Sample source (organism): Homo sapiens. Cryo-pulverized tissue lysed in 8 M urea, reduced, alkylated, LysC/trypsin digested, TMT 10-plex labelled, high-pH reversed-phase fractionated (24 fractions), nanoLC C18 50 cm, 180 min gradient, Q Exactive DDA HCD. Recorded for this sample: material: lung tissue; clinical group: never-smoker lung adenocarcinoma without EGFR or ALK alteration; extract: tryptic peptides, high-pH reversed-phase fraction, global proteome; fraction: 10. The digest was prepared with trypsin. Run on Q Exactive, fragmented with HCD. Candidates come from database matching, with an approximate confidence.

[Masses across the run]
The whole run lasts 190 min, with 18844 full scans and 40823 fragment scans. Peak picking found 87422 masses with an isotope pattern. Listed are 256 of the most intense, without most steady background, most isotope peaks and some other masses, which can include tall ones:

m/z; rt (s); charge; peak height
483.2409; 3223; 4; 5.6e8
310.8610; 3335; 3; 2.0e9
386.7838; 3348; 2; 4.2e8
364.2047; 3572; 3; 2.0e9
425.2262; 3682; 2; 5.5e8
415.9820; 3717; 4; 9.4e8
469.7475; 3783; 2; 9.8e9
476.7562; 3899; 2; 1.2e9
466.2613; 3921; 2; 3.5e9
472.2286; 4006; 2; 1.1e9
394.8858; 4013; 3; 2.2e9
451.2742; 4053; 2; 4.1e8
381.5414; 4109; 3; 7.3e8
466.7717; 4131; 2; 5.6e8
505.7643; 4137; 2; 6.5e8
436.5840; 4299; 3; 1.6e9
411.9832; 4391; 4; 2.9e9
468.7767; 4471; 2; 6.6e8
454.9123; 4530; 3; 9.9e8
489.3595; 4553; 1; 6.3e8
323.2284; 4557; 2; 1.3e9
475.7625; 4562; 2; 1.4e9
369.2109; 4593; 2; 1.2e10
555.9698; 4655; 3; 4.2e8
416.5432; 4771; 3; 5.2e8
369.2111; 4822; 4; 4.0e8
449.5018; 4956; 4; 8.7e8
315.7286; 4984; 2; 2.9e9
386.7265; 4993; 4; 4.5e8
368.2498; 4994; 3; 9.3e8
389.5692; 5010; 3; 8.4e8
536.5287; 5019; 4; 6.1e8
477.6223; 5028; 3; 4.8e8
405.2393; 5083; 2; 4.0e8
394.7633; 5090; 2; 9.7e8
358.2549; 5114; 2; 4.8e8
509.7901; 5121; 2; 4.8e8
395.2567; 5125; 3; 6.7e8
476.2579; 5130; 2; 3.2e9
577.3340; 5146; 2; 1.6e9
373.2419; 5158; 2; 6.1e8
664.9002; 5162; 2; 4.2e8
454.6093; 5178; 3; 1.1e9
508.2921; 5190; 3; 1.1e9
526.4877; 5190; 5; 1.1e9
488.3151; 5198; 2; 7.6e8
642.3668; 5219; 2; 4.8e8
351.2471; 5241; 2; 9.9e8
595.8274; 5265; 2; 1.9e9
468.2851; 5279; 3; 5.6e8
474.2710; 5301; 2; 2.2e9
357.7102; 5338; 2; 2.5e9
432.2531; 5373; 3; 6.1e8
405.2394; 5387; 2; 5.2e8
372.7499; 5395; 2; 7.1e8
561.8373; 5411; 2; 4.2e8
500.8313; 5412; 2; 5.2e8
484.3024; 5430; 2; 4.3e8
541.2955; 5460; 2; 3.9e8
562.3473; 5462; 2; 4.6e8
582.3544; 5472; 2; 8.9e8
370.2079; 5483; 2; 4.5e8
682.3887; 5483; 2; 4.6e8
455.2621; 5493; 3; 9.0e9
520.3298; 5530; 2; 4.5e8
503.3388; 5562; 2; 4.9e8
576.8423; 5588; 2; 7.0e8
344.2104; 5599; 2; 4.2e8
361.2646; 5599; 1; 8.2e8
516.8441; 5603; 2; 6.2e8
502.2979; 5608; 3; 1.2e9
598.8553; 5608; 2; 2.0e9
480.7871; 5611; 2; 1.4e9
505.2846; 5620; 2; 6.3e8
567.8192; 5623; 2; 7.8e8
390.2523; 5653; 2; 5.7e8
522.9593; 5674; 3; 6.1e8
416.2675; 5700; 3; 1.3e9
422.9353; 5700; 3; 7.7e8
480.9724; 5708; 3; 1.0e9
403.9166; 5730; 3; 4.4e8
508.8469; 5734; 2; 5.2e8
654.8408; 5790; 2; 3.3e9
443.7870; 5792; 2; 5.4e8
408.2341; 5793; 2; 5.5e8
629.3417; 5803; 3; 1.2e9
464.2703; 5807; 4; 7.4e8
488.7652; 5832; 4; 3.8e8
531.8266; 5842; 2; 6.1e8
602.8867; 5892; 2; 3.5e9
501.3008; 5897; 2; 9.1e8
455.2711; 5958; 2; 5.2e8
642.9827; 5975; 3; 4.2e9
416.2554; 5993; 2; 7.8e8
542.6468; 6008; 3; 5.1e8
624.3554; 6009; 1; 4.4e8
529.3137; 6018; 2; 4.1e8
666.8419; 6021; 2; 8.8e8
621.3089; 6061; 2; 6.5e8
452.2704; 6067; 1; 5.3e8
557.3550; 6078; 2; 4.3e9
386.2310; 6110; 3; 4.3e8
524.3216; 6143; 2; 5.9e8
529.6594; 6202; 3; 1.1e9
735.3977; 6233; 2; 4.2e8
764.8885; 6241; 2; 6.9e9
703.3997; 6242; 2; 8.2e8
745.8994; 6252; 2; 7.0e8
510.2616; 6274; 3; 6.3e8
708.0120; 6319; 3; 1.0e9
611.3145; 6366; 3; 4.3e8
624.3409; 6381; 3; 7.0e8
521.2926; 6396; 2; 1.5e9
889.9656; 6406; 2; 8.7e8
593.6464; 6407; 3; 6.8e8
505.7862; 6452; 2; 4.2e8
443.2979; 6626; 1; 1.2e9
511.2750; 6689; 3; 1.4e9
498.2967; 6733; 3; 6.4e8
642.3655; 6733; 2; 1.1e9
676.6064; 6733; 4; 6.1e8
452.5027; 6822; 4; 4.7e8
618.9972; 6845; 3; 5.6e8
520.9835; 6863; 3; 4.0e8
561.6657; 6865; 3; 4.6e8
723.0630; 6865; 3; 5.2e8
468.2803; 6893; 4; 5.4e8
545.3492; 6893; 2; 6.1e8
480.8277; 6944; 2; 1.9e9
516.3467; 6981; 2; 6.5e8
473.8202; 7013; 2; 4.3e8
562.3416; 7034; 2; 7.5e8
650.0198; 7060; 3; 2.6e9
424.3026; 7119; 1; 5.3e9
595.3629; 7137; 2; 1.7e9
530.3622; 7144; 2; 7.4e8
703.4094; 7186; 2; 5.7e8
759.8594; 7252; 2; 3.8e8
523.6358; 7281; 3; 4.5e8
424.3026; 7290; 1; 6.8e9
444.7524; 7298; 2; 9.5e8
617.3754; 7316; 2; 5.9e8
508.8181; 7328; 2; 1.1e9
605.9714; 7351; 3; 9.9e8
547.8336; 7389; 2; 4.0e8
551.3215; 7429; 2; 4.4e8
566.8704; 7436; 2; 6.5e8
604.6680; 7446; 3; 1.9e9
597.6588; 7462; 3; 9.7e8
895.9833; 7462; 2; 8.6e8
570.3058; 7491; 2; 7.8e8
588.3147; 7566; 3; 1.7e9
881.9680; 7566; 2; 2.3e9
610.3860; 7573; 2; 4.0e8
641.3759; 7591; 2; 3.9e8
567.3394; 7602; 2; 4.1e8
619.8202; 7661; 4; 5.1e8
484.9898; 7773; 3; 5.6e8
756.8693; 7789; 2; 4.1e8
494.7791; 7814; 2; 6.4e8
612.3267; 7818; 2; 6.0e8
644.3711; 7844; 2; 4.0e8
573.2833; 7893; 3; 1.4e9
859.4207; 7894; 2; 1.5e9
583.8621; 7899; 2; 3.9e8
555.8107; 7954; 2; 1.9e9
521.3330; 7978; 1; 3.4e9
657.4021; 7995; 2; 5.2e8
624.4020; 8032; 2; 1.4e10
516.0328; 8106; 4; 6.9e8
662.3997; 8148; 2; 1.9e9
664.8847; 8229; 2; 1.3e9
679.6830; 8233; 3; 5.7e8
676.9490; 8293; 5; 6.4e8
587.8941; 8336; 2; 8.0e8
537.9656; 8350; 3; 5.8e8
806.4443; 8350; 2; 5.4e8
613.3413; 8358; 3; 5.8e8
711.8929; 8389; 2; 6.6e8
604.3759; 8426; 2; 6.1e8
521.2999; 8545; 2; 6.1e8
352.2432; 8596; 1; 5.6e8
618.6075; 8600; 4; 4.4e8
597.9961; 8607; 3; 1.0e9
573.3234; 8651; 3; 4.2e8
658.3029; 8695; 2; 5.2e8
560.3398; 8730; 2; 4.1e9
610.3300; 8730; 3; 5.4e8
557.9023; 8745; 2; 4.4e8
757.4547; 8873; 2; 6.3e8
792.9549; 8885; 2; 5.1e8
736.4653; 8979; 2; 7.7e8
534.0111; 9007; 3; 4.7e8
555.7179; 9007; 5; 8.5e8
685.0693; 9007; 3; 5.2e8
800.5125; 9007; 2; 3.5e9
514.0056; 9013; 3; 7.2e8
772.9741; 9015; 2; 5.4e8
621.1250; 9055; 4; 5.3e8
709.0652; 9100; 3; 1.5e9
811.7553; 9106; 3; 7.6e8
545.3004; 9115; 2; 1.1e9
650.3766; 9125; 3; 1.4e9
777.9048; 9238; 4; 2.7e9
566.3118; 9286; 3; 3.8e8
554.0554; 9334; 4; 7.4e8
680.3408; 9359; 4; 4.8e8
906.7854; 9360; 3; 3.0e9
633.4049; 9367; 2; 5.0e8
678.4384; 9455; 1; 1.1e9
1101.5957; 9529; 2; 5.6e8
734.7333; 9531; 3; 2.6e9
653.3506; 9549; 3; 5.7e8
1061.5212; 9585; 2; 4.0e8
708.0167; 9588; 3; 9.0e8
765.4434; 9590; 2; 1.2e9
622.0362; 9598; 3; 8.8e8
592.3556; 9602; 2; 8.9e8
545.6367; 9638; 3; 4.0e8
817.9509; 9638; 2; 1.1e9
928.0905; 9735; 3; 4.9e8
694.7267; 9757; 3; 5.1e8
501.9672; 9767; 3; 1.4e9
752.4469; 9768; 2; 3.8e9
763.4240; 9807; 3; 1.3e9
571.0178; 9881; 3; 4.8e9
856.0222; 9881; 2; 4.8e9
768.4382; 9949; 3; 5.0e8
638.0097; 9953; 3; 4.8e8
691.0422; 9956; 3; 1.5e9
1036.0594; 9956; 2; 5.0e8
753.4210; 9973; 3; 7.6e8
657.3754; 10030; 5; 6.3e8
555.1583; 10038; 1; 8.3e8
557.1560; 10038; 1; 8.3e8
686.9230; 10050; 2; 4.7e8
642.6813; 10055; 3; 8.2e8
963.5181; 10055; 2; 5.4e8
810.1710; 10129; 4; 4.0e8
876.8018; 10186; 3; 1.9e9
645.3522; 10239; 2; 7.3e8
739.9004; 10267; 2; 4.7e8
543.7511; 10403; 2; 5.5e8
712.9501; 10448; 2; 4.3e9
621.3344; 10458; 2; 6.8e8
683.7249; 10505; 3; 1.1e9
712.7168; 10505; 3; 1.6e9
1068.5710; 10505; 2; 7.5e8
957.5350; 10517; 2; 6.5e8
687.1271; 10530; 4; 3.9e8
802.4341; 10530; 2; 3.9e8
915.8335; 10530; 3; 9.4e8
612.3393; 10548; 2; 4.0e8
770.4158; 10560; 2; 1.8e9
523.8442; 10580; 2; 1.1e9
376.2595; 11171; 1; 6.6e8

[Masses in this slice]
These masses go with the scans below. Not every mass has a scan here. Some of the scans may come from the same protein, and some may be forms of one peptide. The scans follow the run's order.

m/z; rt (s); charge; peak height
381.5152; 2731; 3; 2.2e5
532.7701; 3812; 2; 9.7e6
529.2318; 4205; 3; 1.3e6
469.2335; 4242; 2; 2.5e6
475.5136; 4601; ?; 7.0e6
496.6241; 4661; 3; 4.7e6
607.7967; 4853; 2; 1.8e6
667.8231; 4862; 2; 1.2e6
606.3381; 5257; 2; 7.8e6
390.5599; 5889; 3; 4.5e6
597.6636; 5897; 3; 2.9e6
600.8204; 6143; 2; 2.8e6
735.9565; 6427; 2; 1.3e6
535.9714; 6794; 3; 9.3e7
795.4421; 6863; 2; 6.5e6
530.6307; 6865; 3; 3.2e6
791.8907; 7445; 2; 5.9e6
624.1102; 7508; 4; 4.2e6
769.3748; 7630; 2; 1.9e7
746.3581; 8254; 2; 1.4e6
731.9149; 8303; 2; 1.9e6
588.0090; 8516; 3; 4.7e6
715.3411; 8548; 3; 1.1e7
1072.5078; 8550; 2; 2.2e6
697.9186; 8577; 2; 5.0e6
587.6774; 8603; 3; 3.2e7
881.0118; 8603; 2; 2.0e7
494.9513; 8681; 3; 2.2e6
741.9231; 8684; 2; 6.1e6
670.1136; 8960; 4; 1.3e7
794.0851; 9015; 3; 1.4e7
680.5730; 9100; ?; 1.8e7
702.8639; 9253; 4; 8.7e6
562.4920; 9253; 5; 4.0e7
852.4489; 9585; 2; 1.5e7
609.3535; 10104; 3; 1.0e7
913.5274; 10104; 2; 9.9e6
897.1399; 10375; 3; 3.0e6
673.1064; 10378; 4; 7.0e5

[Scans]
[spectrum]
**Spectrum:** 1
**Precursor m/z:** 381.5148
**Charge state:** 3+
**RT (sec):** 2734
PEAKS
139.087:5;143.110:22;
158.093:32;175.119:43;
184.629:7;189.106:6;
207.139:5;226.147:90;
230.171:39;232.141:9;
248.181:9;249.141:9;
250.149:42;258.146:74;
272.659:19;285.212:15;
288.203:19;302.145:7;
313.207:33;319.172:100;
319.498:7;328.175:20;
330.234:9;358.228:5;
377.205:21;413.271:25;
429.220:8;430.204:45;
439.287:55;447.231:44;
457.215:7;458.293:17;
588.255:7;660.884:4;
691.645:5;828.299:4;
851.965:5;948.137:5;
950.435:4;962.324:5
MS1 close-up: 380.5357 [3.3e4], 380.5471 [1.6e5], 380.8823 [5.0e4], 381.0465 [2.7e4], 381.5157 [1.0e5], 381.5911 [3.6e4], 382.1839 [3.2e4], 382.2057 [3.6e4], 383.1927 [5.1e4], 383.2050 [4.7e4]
Sequence: not identified

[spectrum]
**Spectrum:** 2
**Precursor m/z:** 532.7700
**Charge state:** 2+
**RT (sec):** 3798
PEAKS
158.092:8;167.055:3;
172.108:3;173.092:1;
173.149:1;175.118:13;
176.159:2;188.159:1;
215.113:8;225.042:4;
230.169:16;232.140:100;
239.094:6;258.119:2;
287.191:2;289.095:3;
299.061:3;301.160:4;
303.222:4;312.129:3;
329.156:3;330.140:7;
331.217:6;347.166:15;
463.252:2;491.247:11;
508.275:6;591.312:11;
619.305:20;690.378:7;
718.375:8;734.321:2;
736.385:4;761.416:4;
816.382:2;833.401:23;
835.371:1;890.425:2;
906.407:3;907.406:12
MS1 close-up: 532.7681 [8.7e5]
Sequence: (tmt)-TC(cam)QVN(deam)GR (0.99)
Assignments: y1 (175.118) | y2 (232.140) | y3 (347.166) | y6 (734.321) | b1 (331.217) | b2 (491.247) | b3 (619.305) | b4 (718.375) | b5 (833.401) | b6 (890.425) | y1-NH3 (158.092) | y2-NH3 (215.113) | y3-H2O (329.156) | y3-NH3 (330.140) | a1 (303.222) | a2 (463.252) | a3 (591.312) | a4 (690.378) | internal C(cam)Q (289.095) | cleaved tag (230.169)

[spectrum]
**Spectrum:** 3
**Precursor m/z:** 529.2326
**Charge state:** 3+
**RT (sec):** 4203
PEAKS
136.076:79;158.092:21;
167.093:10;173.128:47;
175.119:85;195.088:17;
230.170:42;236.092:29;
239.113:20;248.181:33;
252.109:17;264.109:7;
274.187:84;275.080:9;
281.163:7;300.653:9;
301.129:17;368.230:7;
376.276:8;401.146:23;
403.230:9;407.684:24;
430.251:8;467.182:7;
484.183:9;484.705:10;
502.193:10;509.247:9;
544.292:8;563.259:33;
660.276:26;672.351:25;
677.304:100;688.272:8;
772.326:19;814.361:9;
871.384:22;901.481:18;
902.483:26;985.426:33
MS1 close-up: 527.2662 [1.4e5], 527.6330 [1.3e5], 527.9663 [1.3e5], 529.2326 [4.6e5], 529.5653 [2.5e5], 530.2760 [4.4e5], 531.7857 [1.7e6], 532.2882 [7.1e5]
Sequence: no peptide assigned

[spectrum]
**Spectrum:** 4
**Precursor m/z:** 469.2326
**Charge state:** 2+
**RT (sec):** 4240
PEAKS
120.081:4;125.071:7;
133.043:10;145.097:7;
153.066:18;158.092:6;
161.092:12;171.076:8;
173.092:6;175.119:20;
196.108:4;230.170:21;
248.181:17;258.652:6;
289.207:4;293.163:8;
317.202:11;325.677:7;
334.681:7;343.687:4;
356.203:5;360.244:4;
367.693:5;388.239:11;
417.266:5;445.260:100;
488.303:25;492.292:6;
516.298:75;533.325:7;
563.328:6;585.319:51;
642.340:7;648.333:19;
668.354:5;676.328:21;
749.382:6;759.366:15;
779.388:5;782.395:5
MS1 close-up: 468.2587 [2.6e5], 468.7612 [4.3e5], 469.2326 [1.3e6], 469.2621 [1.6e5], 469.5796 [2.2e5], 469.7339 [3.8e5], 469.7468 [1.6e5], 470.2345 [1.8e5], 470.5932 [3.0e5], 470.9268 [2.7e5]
Sequence: (tmt)-SAGAC(cam)TAA (0.99)
Assignments: y2 (161.092) | b1 (317.202) | b2 (388.239) | b3 (445.260) | b4 (516.298) | b5 (676.328) | b6-H2O (759.366) | a1 (289.207) | a2 (360.244) | a3 (417.266) | a4 (488.303) | a5 (648.333) | internal TA-CO (145.097) | internal TA (173.092) | imm. C(cam) (133.043) | cleaved tag (230.170)

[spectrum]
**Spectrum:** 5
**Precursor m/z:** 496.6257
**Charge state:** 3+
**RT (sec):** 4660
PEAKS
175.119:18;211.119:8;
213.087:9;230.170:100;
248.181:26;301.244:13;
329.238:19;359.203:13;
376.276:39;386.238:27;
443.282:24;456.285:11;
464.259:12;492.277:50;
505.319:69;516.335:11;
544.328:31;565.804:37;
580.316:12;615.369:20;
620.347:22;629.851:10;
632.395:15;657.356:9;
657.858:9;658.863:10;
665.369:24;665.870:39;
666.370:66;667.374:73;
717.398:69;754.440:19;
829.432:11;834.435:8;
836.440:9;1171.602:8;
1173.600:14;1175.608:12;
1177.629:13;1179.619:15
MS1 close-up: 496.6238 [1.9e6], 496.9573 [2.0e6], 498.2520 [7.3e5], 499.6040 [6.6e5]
Sequence: (tmt)-VNTARPDEK(tmt) (0.99)
Assignments: y1 (376.276) | y2 (505.319) | y3 (620.347) | y4 (717.398) | y4++ (359.203) | y8++ (580.316) | b1 (329.238) | b2 (443.282) | b3 (544.328) | b4 (615.369) | b5++ (386.238) | b7++ (492.277) | y6-NH3++ (464.259) | b5-NH3 (754.440) | a1 (301.244) | a3 (516.335) | internal PD (213.087) | cleaved tag (230.170)

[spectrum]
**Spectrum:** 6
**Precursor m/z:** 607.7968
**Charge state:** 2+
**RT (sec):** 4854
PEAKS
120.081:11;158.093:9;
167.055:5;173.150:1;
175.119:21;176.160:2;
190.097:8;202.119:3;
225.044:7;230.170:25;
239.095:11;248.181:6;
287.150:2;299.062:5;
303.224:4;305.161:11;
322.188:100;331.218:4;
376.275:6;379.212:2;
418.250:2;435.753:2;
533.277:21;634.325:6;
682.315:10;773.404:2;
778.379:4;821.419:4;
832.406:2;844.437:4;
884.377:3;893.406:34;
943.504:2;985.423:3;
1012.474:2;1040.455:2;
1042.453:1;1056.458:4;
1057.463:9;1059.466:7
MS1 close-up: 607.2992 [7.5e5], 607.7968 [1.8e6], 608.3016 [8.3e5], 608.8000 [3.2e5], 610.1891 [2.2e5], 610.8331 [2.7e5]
Sequence: (tmt)-TSDTSGDFR (0.99)
Assignments: y1 (175.119) | y2 (322.188) | y6 (682.315) | y8 (884.377) | b1 (331.218) | b2 (418.250) | b3 (533.277) | b4 (634.325) | b6 (778.379) | b7 (893.406) | y1-NH3 (158.093) | y2-NH3 (305.161) | a1 (303.224) | imm. F (120.081) | cleaved tag (230.170)

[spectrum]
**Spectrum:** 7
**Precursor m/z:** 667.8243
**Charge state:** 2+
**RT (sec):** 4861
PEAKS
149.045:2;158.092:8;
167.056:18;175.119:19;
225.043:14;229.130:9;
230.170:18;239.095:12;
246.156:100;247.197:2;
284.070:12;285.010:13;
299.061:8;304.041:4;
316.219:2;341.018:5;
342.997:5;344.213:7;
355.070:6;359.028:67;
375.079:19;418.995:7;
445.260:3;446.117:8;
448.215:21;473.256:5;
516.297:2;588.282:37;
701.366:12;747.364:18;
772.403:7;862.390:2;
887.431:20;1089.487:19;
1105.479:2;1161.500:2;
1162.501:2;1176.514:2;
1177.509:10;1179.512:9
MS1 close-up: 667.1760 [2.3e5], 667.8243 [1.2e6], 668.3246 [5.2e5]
Sequence: (tmt)-NEDLADSDAR (0.99)
Assignments: y1 (175.119) | y2 (246.156) | y4 (448.215) | y7 (747.364) | y8 (862.390) | b1 (344.213) | b2 (473.256) | b3 (588.282) | b4 (701.366) | b5 (772.403) | b6 (887.431) | b8 (1089.487) | y1-NH3 (158.092) | y2-NH3 (229.130) | a1 (316.219) | a2 (445.260) | cleaved tag (230.170)

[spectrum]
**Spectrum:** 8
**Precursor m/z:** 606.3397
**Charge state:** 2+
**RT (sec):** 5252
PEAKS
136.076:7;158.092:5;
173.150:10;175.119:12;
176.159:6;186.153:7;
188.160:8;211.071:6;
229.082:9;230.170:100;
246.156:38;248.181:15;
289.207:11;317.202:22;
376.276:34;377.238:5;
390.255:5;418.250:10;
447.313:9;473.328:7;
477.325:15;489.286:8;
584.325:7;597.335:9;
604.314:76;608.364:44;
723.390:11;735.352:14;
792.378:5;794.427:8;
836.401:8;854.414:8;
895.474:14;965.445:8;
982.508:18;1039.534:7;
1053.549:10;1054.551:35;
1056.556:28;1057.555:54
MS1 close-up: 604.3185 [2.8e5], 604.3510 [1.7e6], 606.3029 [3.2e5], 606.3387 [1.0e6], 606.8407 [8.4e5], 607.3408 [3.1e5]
Sequence: (tmt)-STADMTK(tmt) (0.99)
Assignments: y1 (376.276) | y2 (477.325) | y3 (608.364) | y4 (723.390) | y5 (794.427) | y6 (895.474) | b1 (317.202) | b2 (418.250) | b3 (489.286) | b4 (604.314) | b5 (735.352) | b6 (836.401) | a1 (289.207) | a2 (390.255) | p-H2O++ (597.335) | cleaved tag (230.170)

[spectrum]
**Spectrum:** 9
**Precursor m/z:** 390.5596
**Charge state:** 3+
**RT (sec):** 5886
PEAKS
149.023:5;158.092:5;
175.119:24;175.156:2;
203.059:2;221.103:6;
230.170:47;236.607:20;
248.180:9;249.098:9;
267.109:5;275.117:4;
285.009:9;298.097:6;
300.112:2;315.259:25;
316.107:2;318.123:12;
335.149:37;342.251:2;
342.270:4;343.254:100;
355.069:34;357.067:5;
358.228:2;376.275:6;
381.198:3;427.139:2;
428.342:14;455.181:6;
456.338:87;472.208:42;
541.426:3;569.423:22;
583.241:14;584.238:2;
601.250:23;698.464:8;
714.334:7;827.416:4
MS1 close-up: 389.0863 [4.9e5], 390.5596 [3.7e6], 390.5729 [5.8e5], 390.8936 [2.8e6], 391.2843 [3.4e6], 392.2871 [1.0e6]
Sequence: (tmt)-LLLEHC(cam)R (0.50); else (tmt)-ILLEHC(cam)R (0.50)
The sequence fits with Ile and with Leu.
Assignments, taking the likeliest candidate: y1 (175.119) | y2 (335.149) | y3 (472.208) | y3++ (236.607) | y4 (601.250) | y5 (714.334) | y6 (827.416) | b1 (343.254) | b2 (456.338) | b3 (569.423) | b4 (698.464) | y1-NH3 (158.092) | y2-NH3 (318.123) | y3-NH3 (455.181) | y4-H2O (583.241) | a1 (315.259) | a2 (428.342) | a3 (541.426) | internal EH-H2O (249.098) | internal EH (267.109) | internal HC(cam) (298.097) | internal EHC(cam) (427.139) | cleaved tag (230.170)

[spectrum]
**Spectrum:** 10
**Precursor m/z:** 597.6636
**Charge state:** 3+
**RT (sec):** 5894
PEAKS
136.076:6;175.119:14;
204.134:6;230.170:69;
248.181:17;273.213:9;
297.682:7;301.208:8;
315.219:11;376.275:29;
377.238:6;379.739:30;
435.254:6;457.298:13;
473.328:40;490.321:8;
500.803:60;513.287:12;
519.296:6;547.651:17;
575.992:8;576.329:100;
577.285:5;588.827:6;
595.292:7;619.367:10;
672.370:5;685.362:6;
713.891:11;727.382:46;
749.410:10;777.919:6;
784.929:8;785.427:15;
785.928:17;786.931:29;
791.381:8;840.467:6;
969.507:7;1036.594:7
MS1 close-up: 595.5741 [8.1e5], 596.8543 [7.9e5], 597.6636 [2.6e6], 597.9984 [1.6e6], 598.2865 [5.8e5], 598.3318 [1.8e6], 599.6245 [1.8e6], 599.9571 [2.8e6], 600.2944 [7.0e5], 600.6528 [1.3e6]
Sequence: (tmt)-AM(ox)EVDIEERPK(tmt) (0.99)
Assignments: y1 (376.275) | y2 (473.328) | y3++ (315.219) | y4++ (379.739) | y6++ (500.803) | y9++ (672.370) | b1 (301.208) | b3 (577.285) | b5 (791.381) | y5-H2O++ (435.254) | b3-CH4SO (513.287) | b5-CH4SO (727.382) | b6-CH4SO (840.467) | b7-CH4SO (969.507) | a1 (273.213) | p-CH4SO+++ (576.329) | cleaved tag (230.170)

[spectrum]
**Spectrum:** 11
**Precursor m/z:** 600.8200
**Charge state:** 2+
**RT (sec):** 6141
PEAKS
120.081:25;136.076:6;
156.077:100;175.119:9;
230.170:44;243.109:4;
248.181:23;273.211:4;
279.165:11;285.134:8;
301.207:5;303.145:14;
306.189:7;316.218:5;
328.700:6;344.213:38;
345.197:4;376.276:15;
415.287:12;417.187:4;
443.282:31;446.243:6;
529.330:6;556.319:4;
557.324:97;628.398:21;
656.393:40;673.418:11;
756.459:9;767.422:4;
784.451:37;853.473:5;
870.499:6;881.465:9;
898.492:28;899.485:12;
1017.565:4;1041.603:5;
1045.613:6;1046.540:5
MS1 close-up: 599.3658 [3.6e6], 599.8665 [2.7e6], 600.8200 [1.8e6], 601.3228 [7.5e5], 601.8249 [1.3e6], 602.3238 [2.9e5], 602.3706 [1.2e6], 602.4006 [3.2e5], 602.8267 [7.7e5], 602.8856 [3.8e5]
Sequence: (tmt)-NVNVQNFH (0.99)
Assignments: y1 (156.077) | y2 (303.145) | y3 (417.187) | b1 (344.213) | b2 (443.282) | b3 (557.324) | b4 (656.393) | b5 (784.451) | b6 (898.492) | y2-H2O (285.134) | b5-NH3 (767.422) | b6-NH3 (881.465) | a1 (316.218) | a2 (415.287) | a3 (529.330) | a4 (628.398) | a5 (756.459) | a6 (870.499) | internal QN (243.109) | imm. F (120.081) | cleaved tag (230.170)

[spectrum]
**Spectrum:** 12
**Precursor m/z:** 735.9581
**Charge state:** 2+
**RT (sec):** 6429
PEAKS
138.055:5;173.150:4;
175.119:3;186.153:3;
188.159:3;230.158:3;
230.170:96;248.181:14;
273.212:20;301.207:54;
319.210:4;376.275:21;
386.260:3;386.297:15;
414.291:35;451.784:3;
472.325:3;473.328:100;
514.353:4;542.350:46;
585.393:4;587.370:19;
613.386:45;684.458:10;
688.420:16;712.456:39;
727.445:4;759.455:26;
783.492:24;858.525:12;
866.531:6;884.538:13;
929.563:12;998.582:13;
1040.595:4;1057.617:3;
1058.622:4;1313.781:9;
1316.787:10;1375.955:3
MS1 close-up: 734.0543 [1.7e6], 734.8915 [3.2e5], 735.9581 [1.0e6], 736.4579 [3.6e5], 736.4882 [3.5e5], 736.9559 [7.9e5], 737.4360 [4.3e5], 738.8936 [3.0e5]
Sequence: (tmt)-AIQAVATNPK(tmt) (0.99)
Assignments: y1 (376.275) | y2 (473.328) | y3 (587.370) | y4 (688.420) | y5 (759.455) | y6 (858.525) | y7 (929.563) | y8 (1057.617) | b1 (301.207) | b2 (414.291) | b3 (542.350) | b4 (613.386) | b5 (712.456) | b6 (783.492) | b7 (884.538) | b8 (998.582) | y8-NH3 (1040.595) | b7-H2O (866.531) | a1 (273.212) | a2 (386.297) | a3 (514.353) | a4 (585.393) | a5 (684.458) | p-NH3++ (727.445) | cleaved tag (230.170) | y8 13C (1058.622)

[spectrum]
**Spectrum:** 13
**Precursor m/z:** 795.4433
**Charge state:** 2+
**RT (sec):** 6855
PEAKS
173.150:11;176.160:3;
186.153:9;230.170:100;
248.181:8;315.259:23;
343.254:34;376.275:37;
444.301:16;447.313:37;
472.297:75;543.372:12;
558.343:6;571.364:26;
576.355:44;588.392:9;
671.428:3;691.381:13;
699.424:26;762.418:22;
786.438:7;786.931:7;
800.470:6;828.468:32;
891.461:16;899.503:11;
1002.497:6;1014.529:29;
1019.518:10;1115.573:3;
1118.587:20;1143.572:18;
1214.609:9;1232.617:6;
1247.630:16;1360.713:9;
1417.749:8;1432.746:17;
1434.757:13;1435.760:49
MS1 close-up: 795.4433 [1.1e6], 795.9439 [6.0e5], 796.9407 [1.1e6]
Sequence: (tmt)-LEVQEADEAK(tmt) (0.99)
Assignments: y1 (376.275) | y2 (447.313) | y3 (576.355) | y4 (691.381) | y5 (762.418) | y6 (891.461) | y7 (1019.518) | y8 (1118.587) | y9 (1247.630) | b1 (343.254) | b2 (472.297) | b3 (571.364) | b4 (699.424) | b5 (828.468) | b6 (899.503) | b7 (1014.529) | b8 (1143.572) | b9 (1214.609) | y3-H2O (558.343) | y7-NH3 (1002.497) | a1 (315.259) | a2 (444.301) | a3 (543.372) | a4 (671.428) | a5 (800.470) | a8 (1115.573) | p-H2O++ (786.438) | p-NH3++ (786.931) | cleaved tag (230.170)

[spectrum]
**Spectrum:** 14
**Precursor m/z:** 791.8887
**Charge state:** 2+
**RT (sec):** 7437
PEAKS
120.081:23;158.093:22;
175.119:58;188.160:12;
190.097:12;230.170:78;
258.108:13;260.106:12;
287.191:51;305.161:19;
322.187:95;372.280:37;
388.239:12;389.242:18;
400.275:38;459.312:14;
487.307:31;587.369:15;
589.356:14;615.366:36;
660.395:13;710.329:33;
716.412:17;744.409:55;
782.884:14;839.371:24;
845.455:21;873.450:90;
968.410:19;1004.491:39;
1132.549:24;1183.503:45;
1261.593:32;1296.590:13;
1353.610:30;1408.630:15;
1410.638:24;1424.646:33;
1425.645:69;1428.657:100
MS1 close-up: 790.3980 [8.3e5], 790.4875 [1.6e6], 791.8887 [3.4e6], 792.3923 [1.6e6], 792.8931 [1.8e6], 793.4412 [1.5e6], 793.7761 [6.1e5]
Sequence: (tmt)-GISQEQ(deam)MQEFR (0.99)
Assignments: y1 (175.119) | y2 (322.187) | y5 (710.329) | y6 (839.371) | y7 (968.410) | y9 (1183.503) | y10 (1296.590) | b1 (287.191) | b2 (400.275) | b3 (487.307) | b4 (615.366) | b5 (744.409) | b6 (873.450) | b7 (1004.491) | b8 (1132.549) | b9 (1261.593) | y1-NH3 (158.093) | y2-NH3 (305.161) | a2 (372.280) | a3 (459.312) | a4 (587.369) | a5 (716.412) | a6 (845.455) | p-H2O++ (782.884) | internal QE (258.108) | internal MQ (260.106) | imm. F (120.081) | cleaved tag (230.170)

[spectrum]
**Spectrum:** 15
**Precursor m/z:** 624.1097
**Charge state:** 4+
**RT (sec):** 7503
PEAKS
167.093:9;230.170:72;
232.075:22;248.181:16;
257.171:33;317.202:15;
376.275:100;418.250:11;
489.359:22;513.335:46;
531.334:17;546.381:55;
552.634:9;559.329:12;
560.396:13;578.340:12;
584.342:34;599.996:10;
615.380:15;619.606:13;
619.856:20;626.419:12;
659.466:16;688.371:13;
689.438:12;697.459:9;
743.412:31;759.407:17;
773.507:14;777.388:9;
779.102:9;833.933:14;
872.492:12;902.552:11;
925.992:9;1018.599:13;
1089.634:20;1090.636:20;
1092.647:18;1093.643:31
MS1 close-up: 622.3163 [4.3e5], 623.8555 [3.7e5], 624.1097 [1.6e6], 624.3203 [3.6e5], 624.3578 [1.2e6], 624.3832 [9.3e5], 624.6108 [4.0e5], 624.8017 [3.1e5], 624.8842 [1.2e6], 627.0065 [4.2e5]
Sequence: (tmt)-STLPDADREREAILAIHK(tmt) (0.90)
Assignments: y1 (376.275) | y2 (513.335) | y2++ (257.171) | y3 (626.419) | y4 (697.459) | y13+++ (584.342) | b1 (317.202) | b2 (418.250) | b3 (531.334) | b5 (743.412) | b12-NH3++ (777.388) | b13-NH3++ (833.933) | b15-NH3++ (925.992) | p-H2O++++ (619.606) | p-NH3++++ (619.856) | cleaved tag (230.170)

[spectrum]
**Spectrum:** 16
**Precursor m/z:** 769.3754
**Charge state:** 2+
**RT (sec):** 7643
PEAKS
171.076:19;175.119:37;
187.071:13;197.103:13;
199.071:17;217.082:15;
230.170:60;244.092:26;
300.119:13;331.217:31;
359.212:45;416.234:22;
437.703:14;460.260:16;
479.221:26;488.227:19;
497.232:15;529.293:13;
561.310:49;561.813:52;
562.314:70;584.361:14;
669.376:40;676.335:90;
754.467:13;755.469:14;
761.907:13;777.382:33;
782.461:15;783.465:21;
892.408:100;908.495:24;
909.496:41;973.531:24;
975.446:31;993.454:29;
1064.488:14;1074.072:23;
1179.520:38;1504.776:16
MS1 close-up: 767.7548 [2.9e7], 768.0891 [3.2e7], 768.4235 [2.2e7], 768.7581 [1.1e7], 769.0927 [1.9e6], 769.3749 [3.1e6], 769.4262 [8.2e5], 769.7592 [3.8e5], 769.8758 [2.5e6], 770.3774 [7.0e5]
Sequence: (tmt)-ETTDTDTADQVI (0.99)
Assignments: b1 (359.212) | b2 (460.260) | b3 (561.310) | b4 (676.335) | b5 (777.382) | b6 (892.408) | b7 (993.454) | b8 (1064.488) | b9 (1179.520) | b7-H2O (975.446) | a1 (331.217) | internal AD (187.071) | internal TD-H2O (199.071) | internal TD (217.082) | internal DQ (244.092) | cleaved tag (230.170)

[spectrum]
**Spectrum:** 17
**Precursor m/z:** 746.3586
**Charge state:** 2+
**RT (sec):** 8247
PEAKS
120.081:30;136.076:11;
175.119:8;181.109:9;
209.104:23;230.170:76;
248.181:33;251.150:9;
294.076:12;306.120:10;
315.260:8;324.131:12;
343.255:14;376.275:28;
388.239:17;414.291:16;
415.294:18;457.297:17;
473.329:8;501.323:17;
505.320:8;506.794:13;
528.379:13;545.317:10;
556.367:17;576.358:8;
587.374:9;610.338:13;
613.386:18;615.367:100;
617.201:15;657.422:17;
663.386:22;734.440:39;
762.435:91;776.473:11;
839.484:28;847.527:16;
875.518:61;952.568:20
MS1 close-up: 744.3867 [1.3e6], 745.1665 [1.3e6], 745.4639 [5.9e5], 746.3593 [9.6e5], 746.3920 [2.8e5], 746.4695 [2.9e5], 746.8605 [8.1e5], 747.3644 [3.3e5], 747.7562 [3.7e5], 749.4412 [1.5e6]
Sequence: (tmt)-GTINFLHADC(cam)D (0.99)
Assignments: y2 (294.076) | y5 (617.201) | b2 (388.239) | b3 (501.323) | b4 (615.367) | b5 (762.435) | b6 (875.518) | b7++ (506.794) | a3 (473.329) | a4 (587.374) | a5 (734.440) | a6 (847.527) | internal HA-CO (181.109) | internal HA (209.104) | internal LH (251.150) | internal HAD (324.131) | imm. F (120.081) | cleaved tag (230.170)

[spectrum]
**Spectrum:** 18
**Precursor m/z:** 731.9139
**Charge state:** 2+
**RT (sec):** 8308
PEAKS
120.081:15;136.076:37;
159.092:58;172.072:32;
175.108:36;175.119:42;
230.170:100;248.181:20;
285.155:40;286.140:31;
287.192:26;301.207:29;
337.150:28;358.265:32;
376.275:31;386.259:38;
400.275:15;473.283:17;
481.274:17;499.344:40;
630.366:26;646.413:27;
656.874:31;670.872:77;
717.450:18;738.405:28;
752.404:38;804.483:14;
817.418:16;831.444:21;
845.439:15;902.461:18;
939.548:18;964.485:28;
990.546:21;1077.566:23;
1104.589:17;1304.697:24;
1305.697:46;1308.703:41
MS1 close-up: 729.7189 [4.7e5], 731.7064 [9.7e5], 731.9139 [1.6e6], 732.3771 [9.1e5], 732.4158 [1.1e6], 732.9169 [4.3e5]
Sequence: (tmt)-GVLFASGQ(deam)NLAR (0.98)
Assignments: y1 (175.119) | y4 (473.283) | y8 (817.418) | y9 (964.485) | y10 (1077.566) | b1 (287.192) | b2 (386.259) | b3 (499.344) | b4 (646.413) | b5 (717.450) | b6 (804.483) | b8 (990.546) | b9 (1104.589) | a2 (358.265) | imm. F (120.081) | cleaved tag (230.170)

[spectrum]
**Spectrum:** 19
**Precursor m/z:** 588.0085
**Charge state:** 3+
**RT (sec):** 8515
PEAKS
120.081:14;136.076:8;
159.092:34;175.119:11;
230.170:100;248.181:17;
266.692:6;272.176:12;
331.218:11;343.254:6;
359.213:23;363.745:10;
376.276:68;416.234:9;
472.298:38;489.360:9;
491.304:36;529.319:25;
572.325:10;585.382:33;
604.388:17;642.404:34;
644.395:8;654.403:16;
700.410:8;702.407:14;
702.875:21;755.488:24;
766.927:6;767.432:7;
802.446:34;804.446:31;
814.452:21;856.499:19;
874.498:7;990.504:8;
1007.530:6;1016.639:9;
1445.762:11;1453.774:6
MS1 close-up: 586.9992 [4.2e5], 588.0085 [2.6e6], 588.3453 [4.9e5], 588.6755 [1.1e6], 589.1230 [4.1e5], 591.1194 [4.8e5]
Sequence: (tmt)-EGLLLWC(cam)Q(deam)RK(tmt) (0.99)
Assignments: y1 (376.276) | y2++ (266.692) | y3++ (331.218) | y5 (1007.530) | y9++ (702.407) | b1 (359.213) | b2 (416.234) | b3 (529.319) | b4 (642.404) | b5 (755.488) | y3-NH3 (644.395) | y5-NH3 (990.504) | imm. W (159.092) | cleaved tag (230.170)

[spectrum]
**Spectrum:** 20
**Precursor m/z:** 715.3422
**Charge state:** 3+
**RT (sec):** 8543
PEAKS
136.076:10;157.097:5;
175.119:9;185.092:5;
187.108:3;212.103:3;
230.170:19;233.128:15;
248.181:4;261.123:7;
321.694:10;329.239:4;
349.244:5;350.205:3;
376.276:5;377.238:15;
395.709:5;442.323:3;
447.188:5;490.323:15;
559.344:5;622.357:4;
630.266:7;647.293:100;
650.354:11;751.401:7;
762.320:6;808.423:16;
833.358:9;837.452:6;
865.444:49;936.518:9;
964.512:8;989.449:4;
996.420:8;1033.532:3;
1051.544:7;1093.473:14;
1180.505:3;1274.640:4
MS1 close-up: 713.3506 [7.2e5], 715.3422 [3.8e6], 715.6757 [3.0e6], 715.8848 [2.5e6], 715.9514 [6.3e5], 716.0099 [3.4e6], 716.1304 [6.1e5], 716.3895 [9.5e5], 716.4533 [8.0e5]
Sequence: (tmt)-FLC(cam)TGGVSPYADPNTC(cam)R (0.99)
Assignments: y1 (175.119) | y5 (647.293) | y6 (762.320) | y7 (833.358) | y8 (996.420) | y9 (1093.473) | y10 (1180.505) | b1 (377.238) | b2 (490.323) | b3 (650.354) | b4 (751.401) | b5 (808.423) | b6 (865.444) | b7 (964.512) | b8 (1051.544) | y5-NH3 (630.266) | b8-H2O (1033.532) | a1 (349.244) | a3 (622.357) | a6 (837.452) | a7 (936.518) | internal GV (157.097) | internal SP (185.092) | internal VS (187.108) | internal PN (212.103) | internal PY-CO (233.128) | internal PY (261.123) | internal PYAD (447.188) | imm. Y (136.076) | cleaved tag (230.170)

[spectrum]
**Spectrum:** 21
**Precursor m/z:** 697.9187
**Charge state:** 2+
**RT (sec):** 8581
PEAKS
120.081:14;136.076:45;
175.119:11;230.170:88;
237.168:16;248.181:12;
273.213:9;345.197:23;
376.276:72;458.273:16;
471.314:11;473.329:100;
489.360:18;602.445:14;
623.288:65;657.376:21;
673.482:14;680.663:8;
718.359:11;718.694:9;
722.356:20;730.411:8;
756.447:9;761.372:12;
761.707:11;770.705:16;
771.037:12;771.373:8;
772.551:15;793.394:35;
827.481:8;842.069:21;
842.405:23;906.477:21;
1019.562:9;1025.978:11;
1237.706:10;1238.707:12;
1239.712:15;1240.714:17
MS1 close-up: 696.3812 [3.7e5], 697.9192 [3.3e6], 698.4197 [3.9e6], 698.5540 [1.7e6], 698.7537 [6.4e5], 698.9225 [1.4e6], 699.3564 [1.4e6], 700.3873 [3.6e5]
Sequence: (tmt)-DYDVALIK(tmt) (0.99)
Assignments: y1 (376.276) | y2 (489.360) | y3 (602.445) | y4 (673.482) | y5 (772.551) | b1 (345.197) | b3 (623.288) | b4 (722.356) | b5 (793.394) | b6 (906.477) | b7 (1019.562) | imm. Y (136.076) | cleaved tag (230.170)

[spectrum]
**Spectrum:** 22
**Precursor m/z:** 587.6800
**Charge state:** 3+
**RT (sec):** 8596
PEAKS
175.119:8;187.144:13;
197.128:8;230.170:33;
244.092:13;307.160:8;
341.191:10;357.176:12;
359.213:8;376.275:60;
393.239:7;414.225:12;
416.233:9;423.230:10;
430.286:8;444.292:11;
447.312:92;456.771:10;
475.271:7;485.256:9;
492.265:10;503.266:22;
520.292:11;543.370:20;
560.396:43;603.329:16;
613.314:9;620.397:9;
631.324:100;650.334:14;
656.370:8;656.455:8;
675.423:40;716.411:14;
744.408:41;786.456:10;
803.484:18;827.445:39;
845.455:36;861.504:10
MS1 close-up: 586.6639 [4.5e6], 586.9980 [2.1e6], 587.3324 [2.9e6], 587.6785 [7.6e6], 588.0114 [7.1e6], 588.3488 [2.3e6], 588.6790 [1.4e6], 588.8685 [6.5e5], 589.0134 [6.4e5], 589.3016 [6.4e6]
Sequence: (tmt)-EGSQLTLQDLAK(tmt) (0.90)
Assignments: y1 (376.275) | y2 (447.312) | y3 (560.396) | y4 (675.423) | y5 (803.484) | b1 (359.213) | b2 (416.233) | b3 (503.266) | b4 (631.324) | b5 (744.408) | b6 (845.455) | y2-NH3 (430.286) | y3-NH3 (543.370) | y5-NH3 (786.456) | y5-H2O++ (393.239) | b3-H2O (485.256) | b4-H2O (613.314) | b6-H2O (827.445) | a3 (475.271) | a4 (603.329) | a5 (716.411) | internal QD (244.092) | internal LQD (357.176) | cleaved tag (230.170)

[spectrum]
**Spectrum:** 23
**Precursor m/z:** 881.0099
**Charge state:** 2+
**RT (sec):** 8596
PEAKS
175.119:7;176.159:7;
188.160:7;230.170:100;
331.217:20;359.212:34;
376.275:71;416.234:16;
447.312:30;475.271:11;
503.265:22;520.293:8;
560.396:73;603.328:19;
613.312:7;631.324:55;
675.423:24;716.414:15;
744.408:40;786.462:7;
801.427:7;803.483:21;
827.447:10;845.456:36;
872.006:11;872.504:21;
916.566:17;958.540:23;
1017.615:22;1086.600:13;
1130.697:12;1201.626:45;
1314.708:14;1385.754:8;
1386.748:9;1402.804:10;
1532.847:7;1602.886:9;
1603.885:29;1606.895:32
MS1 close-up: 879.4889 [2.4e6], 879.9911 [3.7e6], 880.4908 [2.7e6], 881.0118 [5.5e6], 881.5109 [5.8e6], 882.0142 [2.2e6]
The same neutral mass as scan 22, at another charge and at about the same time. The peaks in common include that scan's b4, b5, b6, y1, y2, y3, y4 and y5.
Sequence: (tmt)-EGSQLTLQDLAK(tmt) (0.99)
Assignments: y1 (376.275) | y2 (447.312) | y3 (560.396) | y4 (675.423) | y5 (803.483) | y6 (916.566) | y7 (1017.615) | y8 (1130.697) | y11 (1402.804) | b1 (359.212) | b2 (416.234) | b3 (503.265) | b4 (631.324) | b5 (744.408) | b6 (845.456) | b7 (958.540) | b8 (1086.600) | b9 (1201.626) | b10 (1314.708) | b11 (1385.754) | y5-NH3 (786.462) | b4-H2O (613.312) | b6-H2O (827.447) | a1 (331.217) | a3 (475.271) | a4 (603.328) | a5 (716.414) | p-H2O++ (872.006) | p-NH3++ (872.504) | cleaved tag (230.170) | b11 13C (1386.748)

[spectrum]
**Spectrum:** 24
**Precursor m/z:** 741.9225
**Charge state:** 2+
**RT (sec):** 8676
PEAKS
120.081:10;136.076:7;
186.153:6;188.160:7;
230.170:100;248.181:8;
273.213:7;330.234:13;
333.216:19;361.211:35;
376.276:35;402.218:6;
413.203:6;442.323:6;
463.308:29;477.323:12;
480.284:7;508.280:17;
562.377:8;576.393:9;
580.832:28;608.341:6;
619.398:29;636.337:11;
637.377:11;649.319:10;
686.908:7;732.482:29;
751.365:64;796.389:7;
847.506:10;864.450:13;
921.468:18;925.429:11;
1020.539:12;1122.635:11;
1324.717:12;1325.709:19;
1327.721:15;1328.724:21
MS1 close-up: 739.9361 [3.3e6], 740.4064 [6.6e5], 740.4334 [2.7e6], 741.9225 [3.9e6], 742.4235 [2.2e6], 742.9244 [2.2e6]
Sequence: (tmt)-MFQDIGVSK(tmt) (0.99)
Assignments: y1 (376.276) | y2 (463.308) | y3 (562.377) | y4 (619.398) | y5 (732.482) | y6 (847.506) | y8 (1122.635) | b1 (361.211) | b2 (508.280) | b3 (636.337) | b4 (751.365) | b5 (864.450) | b6 (921.468) | b7 (1020.539) | a1 (333.216) | a2 (480.284) | a3 (608.341) | imm. F (120.081) | cleaved tag (230.170)

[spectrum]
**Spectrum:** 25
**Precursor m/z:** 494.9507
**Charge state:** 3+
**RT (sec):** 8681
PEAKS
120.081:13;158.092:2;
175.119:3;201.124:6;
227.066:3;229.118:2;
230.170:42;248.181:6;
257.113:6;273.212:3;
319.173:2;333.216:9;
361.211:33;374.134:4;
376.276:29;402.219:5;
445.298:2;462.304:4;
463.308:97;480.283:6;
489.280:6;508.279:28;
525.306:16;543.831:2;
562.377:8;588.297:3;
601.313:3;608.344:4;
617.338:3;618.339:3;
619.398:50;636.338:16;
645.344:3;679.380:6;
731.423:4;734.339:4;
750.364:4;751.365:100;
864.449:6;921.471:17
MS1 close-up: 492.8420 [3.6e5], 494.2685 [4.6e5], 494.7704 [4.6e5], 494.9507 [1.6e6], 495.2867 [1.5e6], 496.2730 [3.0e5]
The same neutral mass as scan 24, at another charge and at about the same time. Recurring here: that scan's b3, b4, b5, b6, y1, y2, y3 and y4.
Sequence: (tmt)-MFQDIGVSK(tmt) (0.99)
Assignments: y1 (376.276) | y2 (463.308) | y3 (562.377) | y4 (619.398) | b1 (361.211) | b2 (508.279) | b3 (636.338) | b4 (751.365) | b5 (864.449) | b6 (921.471) | y2-H2O (445.298) | b4-NH3 (734.339) | a1 (333.216) | a2 (480.283) | a3 (608.344) | p-NH3+++ (489.280) | internal DI-CO (201.124) | internal DI (229.118) | imm. F (120.081) | cleaved tag (230.170)

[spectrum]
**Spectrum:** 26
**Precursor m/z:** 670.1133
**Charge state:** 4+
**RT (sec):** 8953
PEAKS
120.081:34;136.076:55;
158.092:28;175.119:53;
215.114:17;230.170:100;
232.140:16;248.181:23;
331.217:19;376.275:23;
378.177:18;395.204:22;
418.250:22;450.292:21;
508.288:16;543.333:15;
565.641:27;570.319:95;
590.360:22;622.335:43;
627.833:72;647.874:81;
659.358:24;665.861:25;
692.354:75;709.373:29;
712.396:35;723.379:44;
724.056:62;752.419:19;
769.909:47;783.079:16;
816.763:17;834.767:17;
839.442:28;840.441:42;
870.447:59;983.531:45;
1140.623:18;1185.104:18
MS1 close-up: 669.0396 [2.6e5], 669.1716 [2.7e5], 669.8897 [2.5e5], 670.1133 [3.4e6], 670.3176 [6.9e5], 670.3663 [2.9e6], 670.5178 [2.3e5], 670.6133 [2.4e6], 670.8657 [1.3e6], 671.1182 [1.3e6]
Sequence: (tmt)-TSFGSLK(tmt)DEDRIFTNLYGR (0.99)
Assignments: y1 (175.119) | y2 (232.140) | y3 (395.204) | y4 (508.288) | y6 (723.379) | y7 (870.447) | y8 (983.531) | y9++ (570.319) | y10++ (627.833) | y11++ (692.354) | y18+++ (783.079) | b1 (331.217) | b2 (418.250) | b4 (622.335) | b5 (709.373) | b7++ (590.360) | b8++ (647.874) | b9++ (712.396) | b10++ (769.909) | b11+++ (565.641) | b15+++ (724.056) | y1-NH3 (158.092) | y2-NH3 (215.114) | y3-NH3 (378.177) | b11-NH3++ (839.442) | p-NH3++++ (665.861) | imm. F (120.081) | imm. Y (136.076) | cleaved tag (230.170)

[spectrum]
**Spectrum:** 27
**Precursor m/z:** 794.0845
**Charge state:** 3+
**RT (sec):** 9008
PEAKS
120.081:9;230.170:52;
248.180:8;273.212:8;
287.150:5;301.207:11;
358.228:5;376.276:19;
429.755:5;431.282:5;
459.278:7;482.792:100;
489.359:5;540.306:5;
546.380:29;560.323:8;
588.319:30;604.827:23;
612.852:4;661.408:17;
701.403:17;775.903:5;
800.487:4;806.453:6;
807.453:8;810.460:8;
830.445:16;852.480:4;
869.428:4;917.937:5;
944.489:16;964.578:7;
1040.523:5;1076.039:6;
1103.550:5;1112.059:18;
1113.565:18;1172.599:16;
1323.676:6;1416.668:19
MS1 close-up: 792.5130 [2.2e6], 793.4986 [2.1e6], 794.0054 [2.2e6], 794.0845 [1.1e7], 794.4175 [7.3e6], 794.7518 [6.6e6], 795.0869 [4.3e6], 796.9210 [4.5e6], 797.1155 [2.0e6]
Sequence: (tmt)-AGTQ(deam)IENIDEDFRDGLK(tmt) (0.99)
Assignments: y1 (376.276) | y2 (489.359) | y3 (546.380) | y4 (661.408) | y6 (964.578) | y6++ (482.792) | y7++ (540.306) | y8++ (604.827) | y9 (1323.676) | y11++ (775.903) | y16++ (1040.523) | b1 (301.207) | b2 (358.228) | b3 (459.278) | b4 (588.319) | b5 (701.403) | b6 (830.445) | b7 (944.489) | b9 (1172.599) | b11 (1416.668) | b14++ (917.937) | y5-NH3 (800.487) | a1 (273.212) | a3 (431.282) | a4 (560.323) | imm. F (120.081) | cleaved tag (230.170)

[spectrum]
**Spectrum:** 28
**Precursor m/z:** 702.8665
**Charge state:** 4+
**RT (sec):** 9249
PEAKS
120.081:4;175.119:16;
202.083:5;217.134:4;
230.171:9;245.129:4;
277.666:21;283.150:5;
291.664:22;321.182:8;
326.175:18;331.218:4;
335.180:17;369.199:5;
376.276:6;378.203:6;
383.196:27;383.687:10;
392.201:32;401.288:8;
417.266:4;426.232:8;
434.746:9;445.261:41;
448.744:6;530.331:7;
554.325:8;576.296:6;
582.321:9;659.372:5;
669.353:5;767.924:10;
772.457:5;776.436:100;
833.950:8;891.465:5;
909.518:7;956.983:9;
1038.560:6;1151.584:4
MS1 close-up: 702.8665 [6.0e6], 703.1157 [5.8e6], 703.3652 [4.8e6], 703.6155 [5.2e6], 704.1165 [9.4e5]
Sequence: (tmt)-TNHSNIMDDPFIREHIEELLR (0.90)
Assignments: y1 (175.119) | y3 (401.288) | y4 (530.331) | y5 (659.372) | y6 (772.457) | y7 (909.518) | y8 (1038.560) | y12++ (776.436) | y13++ (833.950) | y14++ (891.465) | y15++ (956.983) | b1 (331.218) | b2 (445.261) | b3 (582.321) | b3++ (291.664) | b4 (669.353) | b4++ (335.180) | b5++ (392.201) | b6++ (448.744) | y5-H2O++ (321.182) | y12-NH3++ (767.924) | b3-NH3++ (283.150) | b4-H2O++ (326.175) | b5-H2O++ (383.196) | b5-NH3++ (383.687) | a2 (417.266) | a3 (554.325) | internal SN (202.083) | internal PF-CO (217.134) | internal PF (245.129) | imm. F (120.081) | cleaved tag (230.171)

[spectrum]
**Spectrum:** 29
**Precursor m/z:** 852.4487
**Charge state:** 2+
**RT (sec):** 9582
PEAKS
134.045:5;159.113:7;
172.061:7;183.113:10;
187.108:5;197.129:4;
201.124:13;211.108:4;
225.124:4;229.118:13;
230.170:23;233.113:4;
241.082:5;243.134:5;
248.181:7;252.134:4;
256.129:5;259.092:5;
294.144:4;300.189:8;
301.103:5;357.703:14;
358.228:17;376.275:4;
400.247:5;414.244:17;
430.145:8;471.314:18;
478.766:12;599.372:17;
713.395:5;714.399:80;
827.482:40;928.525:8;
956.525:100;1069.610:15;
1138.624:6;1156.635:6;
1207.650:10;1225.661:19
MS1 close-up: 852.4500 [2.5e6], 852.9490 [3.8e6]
Sequence: (tmt)-QIQDLELSSVEVD (0.99)
Assignments: y1 (134.045) | y2 (233.113) | b1 (358.228) | b2 (471.314) | b3 (599.372) | b4 (714.399) | b5 (827.482) | b6 (956.525) | b7 (1069.610) | b8 (1156.635) | b8-H2O (1138.624) | b9-H2O (1225.661) | a6 (928.525) | internal SV-CO (159.113) | internal LS-H2O (183.113) | internal SV (187.108) | internal LS (201.124) | internal LE-H2O (225.124) | internal DL (229.118) | internal LE (243.134) | cleaved tag (230.170)

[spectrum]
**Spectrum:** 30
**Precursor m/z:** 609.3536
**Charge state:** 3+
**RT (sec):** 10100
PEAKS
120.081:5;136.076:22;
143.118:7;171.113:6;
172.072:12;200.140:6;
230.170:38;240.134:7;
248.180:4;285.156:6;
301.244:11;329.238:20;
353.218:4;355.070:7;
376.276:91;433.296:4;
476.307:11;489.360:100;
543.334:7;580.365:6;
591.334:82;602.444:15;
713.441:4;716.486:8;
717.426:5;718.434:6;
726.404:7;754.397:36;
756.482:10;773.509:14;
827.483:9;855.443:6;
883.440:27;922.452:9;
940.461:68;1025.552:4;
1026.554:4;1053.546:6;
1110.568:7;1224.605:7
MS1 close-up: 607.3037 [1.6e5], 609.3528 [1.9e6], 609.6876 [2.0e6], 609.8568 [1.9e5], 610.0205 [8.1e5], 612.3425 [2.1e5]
Sequence: (tmt)-VFDYEGLGNLLK(tmt) (0.99)
Assignments: y1 (376.276) | y2 (489.360) | y3 (602.444) | y4 (716.486) | y5 (773.509) | b1 (329.238) | b2 (476.307) | b3 (591.334) | b4 (754.397) | b5 (883.440) | b6 (940.461) | b7 (1053.546) | b8 (1110.568) | b9 (1224.605) | y5-NH3 (756.482) | b6-H2O (922.452) | a1 (301.244) | a4 (726.404) | a5 (855.443) | a7 (1025.552) | internal GL-CO (143.118) | internal GL (171.113) | internal GN (172.072) | internal LGN (285.156) | imm. F (120.081) | imm. Y (136.076) | cleaved tag (230.170) | a7 13C (1026.554)

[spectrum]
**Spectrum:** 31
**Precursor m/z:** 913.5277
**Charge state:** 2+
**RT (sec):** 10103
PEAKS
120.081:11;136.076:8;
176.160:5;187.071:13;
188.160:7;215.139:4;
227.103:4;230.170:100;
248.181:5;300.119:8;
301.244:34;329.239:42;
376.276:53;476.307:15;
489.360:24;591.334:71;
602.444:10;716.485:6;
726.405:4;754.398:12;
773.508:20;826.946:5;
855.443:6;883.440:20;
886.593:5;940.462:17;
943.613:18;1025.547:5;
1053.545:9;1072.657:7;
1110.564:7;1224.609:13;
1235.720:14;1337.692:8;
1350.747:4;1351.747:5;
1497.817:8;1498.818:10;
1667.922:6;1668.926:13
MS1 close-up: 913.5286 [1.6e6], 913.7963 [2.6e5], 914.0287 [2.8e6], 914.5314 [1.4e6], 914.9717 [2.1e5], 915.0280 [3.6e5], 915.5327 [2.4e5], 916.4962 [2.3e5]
Same neutral mass as scan 30, at another charge and at about the same time. Shared peaks include scan 30's b7, b8, b9, y1, y2, y3, y4 and y5.
Sequence: (tmt)-VFDYEGLGNLLK(tmt) (0.99)
Assignments: y1 (376.276) | y2 (489.360) | y3 (602.444) | y4 (716.485) | y5 (773.508) | y6 (886.593) | y7 (943.613) | y8 (1072.657) | y9 (1235.720) | y10 (1350.747) | y11 (1497.817) | b1 (329.239) | b2 (476.307) | b3 (591.334) | b4 (754.398) | b5 (883.440) | b6 (940.462) | b7 (1053.545) | b8 (1110.564) | b9 (1224.609) | b10 (1337.692) | a1 (301.244) | a4 (726.405) | a5 (855.443) | a7 (1025.547) | internal EG (187.071) | imm. F (120.081) | imm. Y (136.076) | cleaved tag (230.170) | y10 13C (1351.747) | y11 13C (1498.818)

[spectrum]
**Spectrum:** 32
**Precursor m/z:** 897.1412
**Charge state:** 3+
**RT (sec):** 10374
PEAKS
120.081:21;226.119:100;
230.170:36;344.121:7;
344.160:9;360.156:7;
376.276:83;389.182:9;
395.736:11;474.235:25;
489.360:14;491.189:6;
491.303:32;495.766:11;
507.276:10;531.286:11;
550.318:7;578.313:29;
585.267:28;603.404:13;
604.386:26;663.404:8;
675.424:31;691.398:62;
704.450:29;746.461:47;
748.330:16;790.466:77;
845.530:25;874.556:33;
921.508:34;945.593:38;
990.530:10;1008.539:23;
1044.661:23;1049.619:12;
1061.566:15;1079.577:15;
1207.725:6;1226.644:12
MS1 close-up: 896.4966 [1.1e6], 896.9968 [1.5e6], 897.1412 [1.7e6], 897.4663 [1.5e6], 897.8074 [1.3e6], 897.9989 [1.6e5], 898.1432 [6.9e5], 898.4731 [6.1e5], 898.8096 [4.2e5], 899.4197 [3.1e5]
Sequence: (tmt)-YNALVMSAFNNDAGFVAALDK(tmt) (0.99)
Assignments: y1 (376.276) | y2 (491.303) | y3 (604.386) | y4 (675.424) | y5 (746.461) | y6 (845.530) | y8 (1049.619) | b2 (507.276) | b3 (578.313) | b4 (691.398) | b5 (790.466) | b6 (921.508) | b7 (1008.539) | b8 (1079.577) | b9 (1226.644) | b7-H2O (990.530) | b8-H2O (1061.566) | a3 (550.318) | a4 (663.404) | internal NND (344.121) | internal FNND (491.189) | imm. F (120.081) | cleaved tag (230.170)

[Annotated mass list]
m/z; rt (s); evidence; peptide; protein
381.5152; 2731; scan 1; unknown; -
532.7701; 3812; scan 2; (tmt)-TC(cam)QVN(deam)GR; CFB
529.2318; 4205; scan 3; unknown; -
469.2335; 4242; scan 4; (tmt)-SAGAC(cam)TAA; LAP3
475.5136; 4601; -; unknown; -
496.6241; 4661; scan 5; (tmt)-VNTARPDEK(tmt); ACTN4
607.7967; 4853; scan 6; (tmt)-TSDTSGDFR; ANXA1
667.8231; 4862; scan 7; (tmt)-NEDLADSDAR; ANXA1
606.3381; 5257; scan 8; (tmt)-STADMTK(tmt); LAP3
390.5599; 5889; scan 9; (tmt)-LLLEHC(cam)R (I or L uncertain); DOCK5 (or a close relative)
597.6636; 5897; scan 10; (tmt)-AM(ox)EVDIEERPK(tmt); NOP16
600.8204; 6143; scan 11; (tmt)-NVNVQNFH; ACTN4 (or a close relative)
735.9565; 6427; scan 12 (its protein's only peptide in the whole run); (tmt)-AIQAVATNPK(tmt); UTP25 (rests on one peptide)
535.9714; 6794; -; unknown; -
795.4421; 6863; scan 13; (tmt)-LEVQEADEAK(tmt); VARS1
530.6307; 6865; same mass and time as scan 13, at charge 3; (tmt)-LEVQEADEAK(tmt); VARS1
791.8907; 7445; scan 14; (tmt)-GISQEQ(deam)MQEFR; ACTN4
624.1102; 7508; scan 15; (tmt)-STLPDADREREAILAIHK(tmt); ACTN4
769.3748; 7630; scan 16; (tmt)-ETTDTDTADQVI; ACTN4
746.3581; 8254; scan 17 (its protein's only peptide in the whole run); (tmt)-GTINFLHADC(cam)D; ERP44 (rests on one peptide)
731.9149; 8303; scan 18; (tmt)-GVLFASGQ(deam)NLAR; LAP3
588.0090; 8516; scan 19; (tmt)-EGLLLWC(cam)Q(deam)RK(tmt); ACTN4 (or a close relative)
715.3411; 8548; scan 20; (tmt)-FLC(cam)TGGVSPYADPNTC(cam)R; CFB
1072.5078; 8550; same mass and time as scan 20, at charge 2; (tmt)-FLC(cam)TGGVSPYADPNTC(cam)R; CFB
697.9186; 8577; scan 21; (tmt)-DYDVALIK(tmt); CFB
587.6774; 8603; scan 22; (tmt)-EGSQLTLQDLAK(tmt); GGT5
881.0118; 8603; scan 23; (tmt)-EGSQLTLQDLAK(tmt); GGT5
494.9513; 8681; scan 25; (tmt)-MFQDIGVSK(tmt); CUL1
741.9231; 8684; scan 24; (tmt)-MFQDIGVSK(tmt); CUL1
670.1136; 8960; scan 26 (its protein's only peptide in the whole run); (tmt)-TSFGSLK(tmt)DEDRIFTNLYGR; NDUFV1 (rests on one peptide)
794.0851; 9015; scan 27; (tmt)-AGTQ(deam)IENIDEDFRDGLK(tmt); ACTN4
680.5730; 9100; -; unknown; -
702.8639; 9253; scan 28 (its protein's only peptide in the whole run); (tmt)-TNHSNIMDDPFIREHIEELLR; COPS2 (rests on one peptide)
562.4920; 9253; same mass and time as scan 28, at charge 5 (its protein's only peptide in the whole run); (tmt)-TNHSNIMDDPFIREHIEELLR; COPS2 (rests on one peptide)
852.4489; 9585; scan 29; (tmt)-QIQDLELSSVEVD; LAP3
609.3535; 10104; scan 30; (tmt)-VFDYEGLGNLLK(tmt); DOCK5
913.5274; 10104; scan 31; (tmt)-VFDYEGLGNLLK(tmt); DOCK5
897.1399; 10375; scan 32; (tmt)-YNALVMSAFNNDAGFVAALDK(tmt); CUL1
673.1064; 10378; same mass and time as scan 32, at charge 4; (tmt)-YNALVMSAFNNDAGFVAALDK(tmt); CUL1

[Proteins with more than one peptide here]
- Scans 2, 20 and 21: 3 peptides of Complement factor B (CFB, P00751). These scans cover residues 144-150, 574-581 and 680-696 of its 764 residues.
- Scans 4, 8, 18 and 29: 4 peptides of Cytosol aminopeptidase (LAP3, P28838). These scans cover residues 28-34, 131-143, 189-200 and 458-465 of its 519 residues.
- Scans 5, 11, 14, 15, 16, 19 and 27: 7 peptides of Alpha-actinin-4 (ACTN4, O43707). These scans cover residues 67-83, 167-176, 182-189, 247-255, 575-592, 761-771 and 838-849 of its 911 residues. 2 of the peptides could also come from a close relative.
- Scans 6 and 7: 2 peptides of Annexin A1 (ANXA1, P04083). These scans cover residues 169-177 and 195-204 of its 346 residues.
- Scans 9, 30 and 31: 2 peptides of Dedicator of cytokinesis protein 5 (DOCK5, Q9H7D0). These scans cover residues 1175-1181 and 1332-1343 of its 1870 residues. 1 of the peptides could also come from a close relative.
- Scans 24, 25 and 32: 2 peptides of Cullin-1 (CUL1, Q13616). These scans cover residues 377-397 and 507-515 of its 776 residues.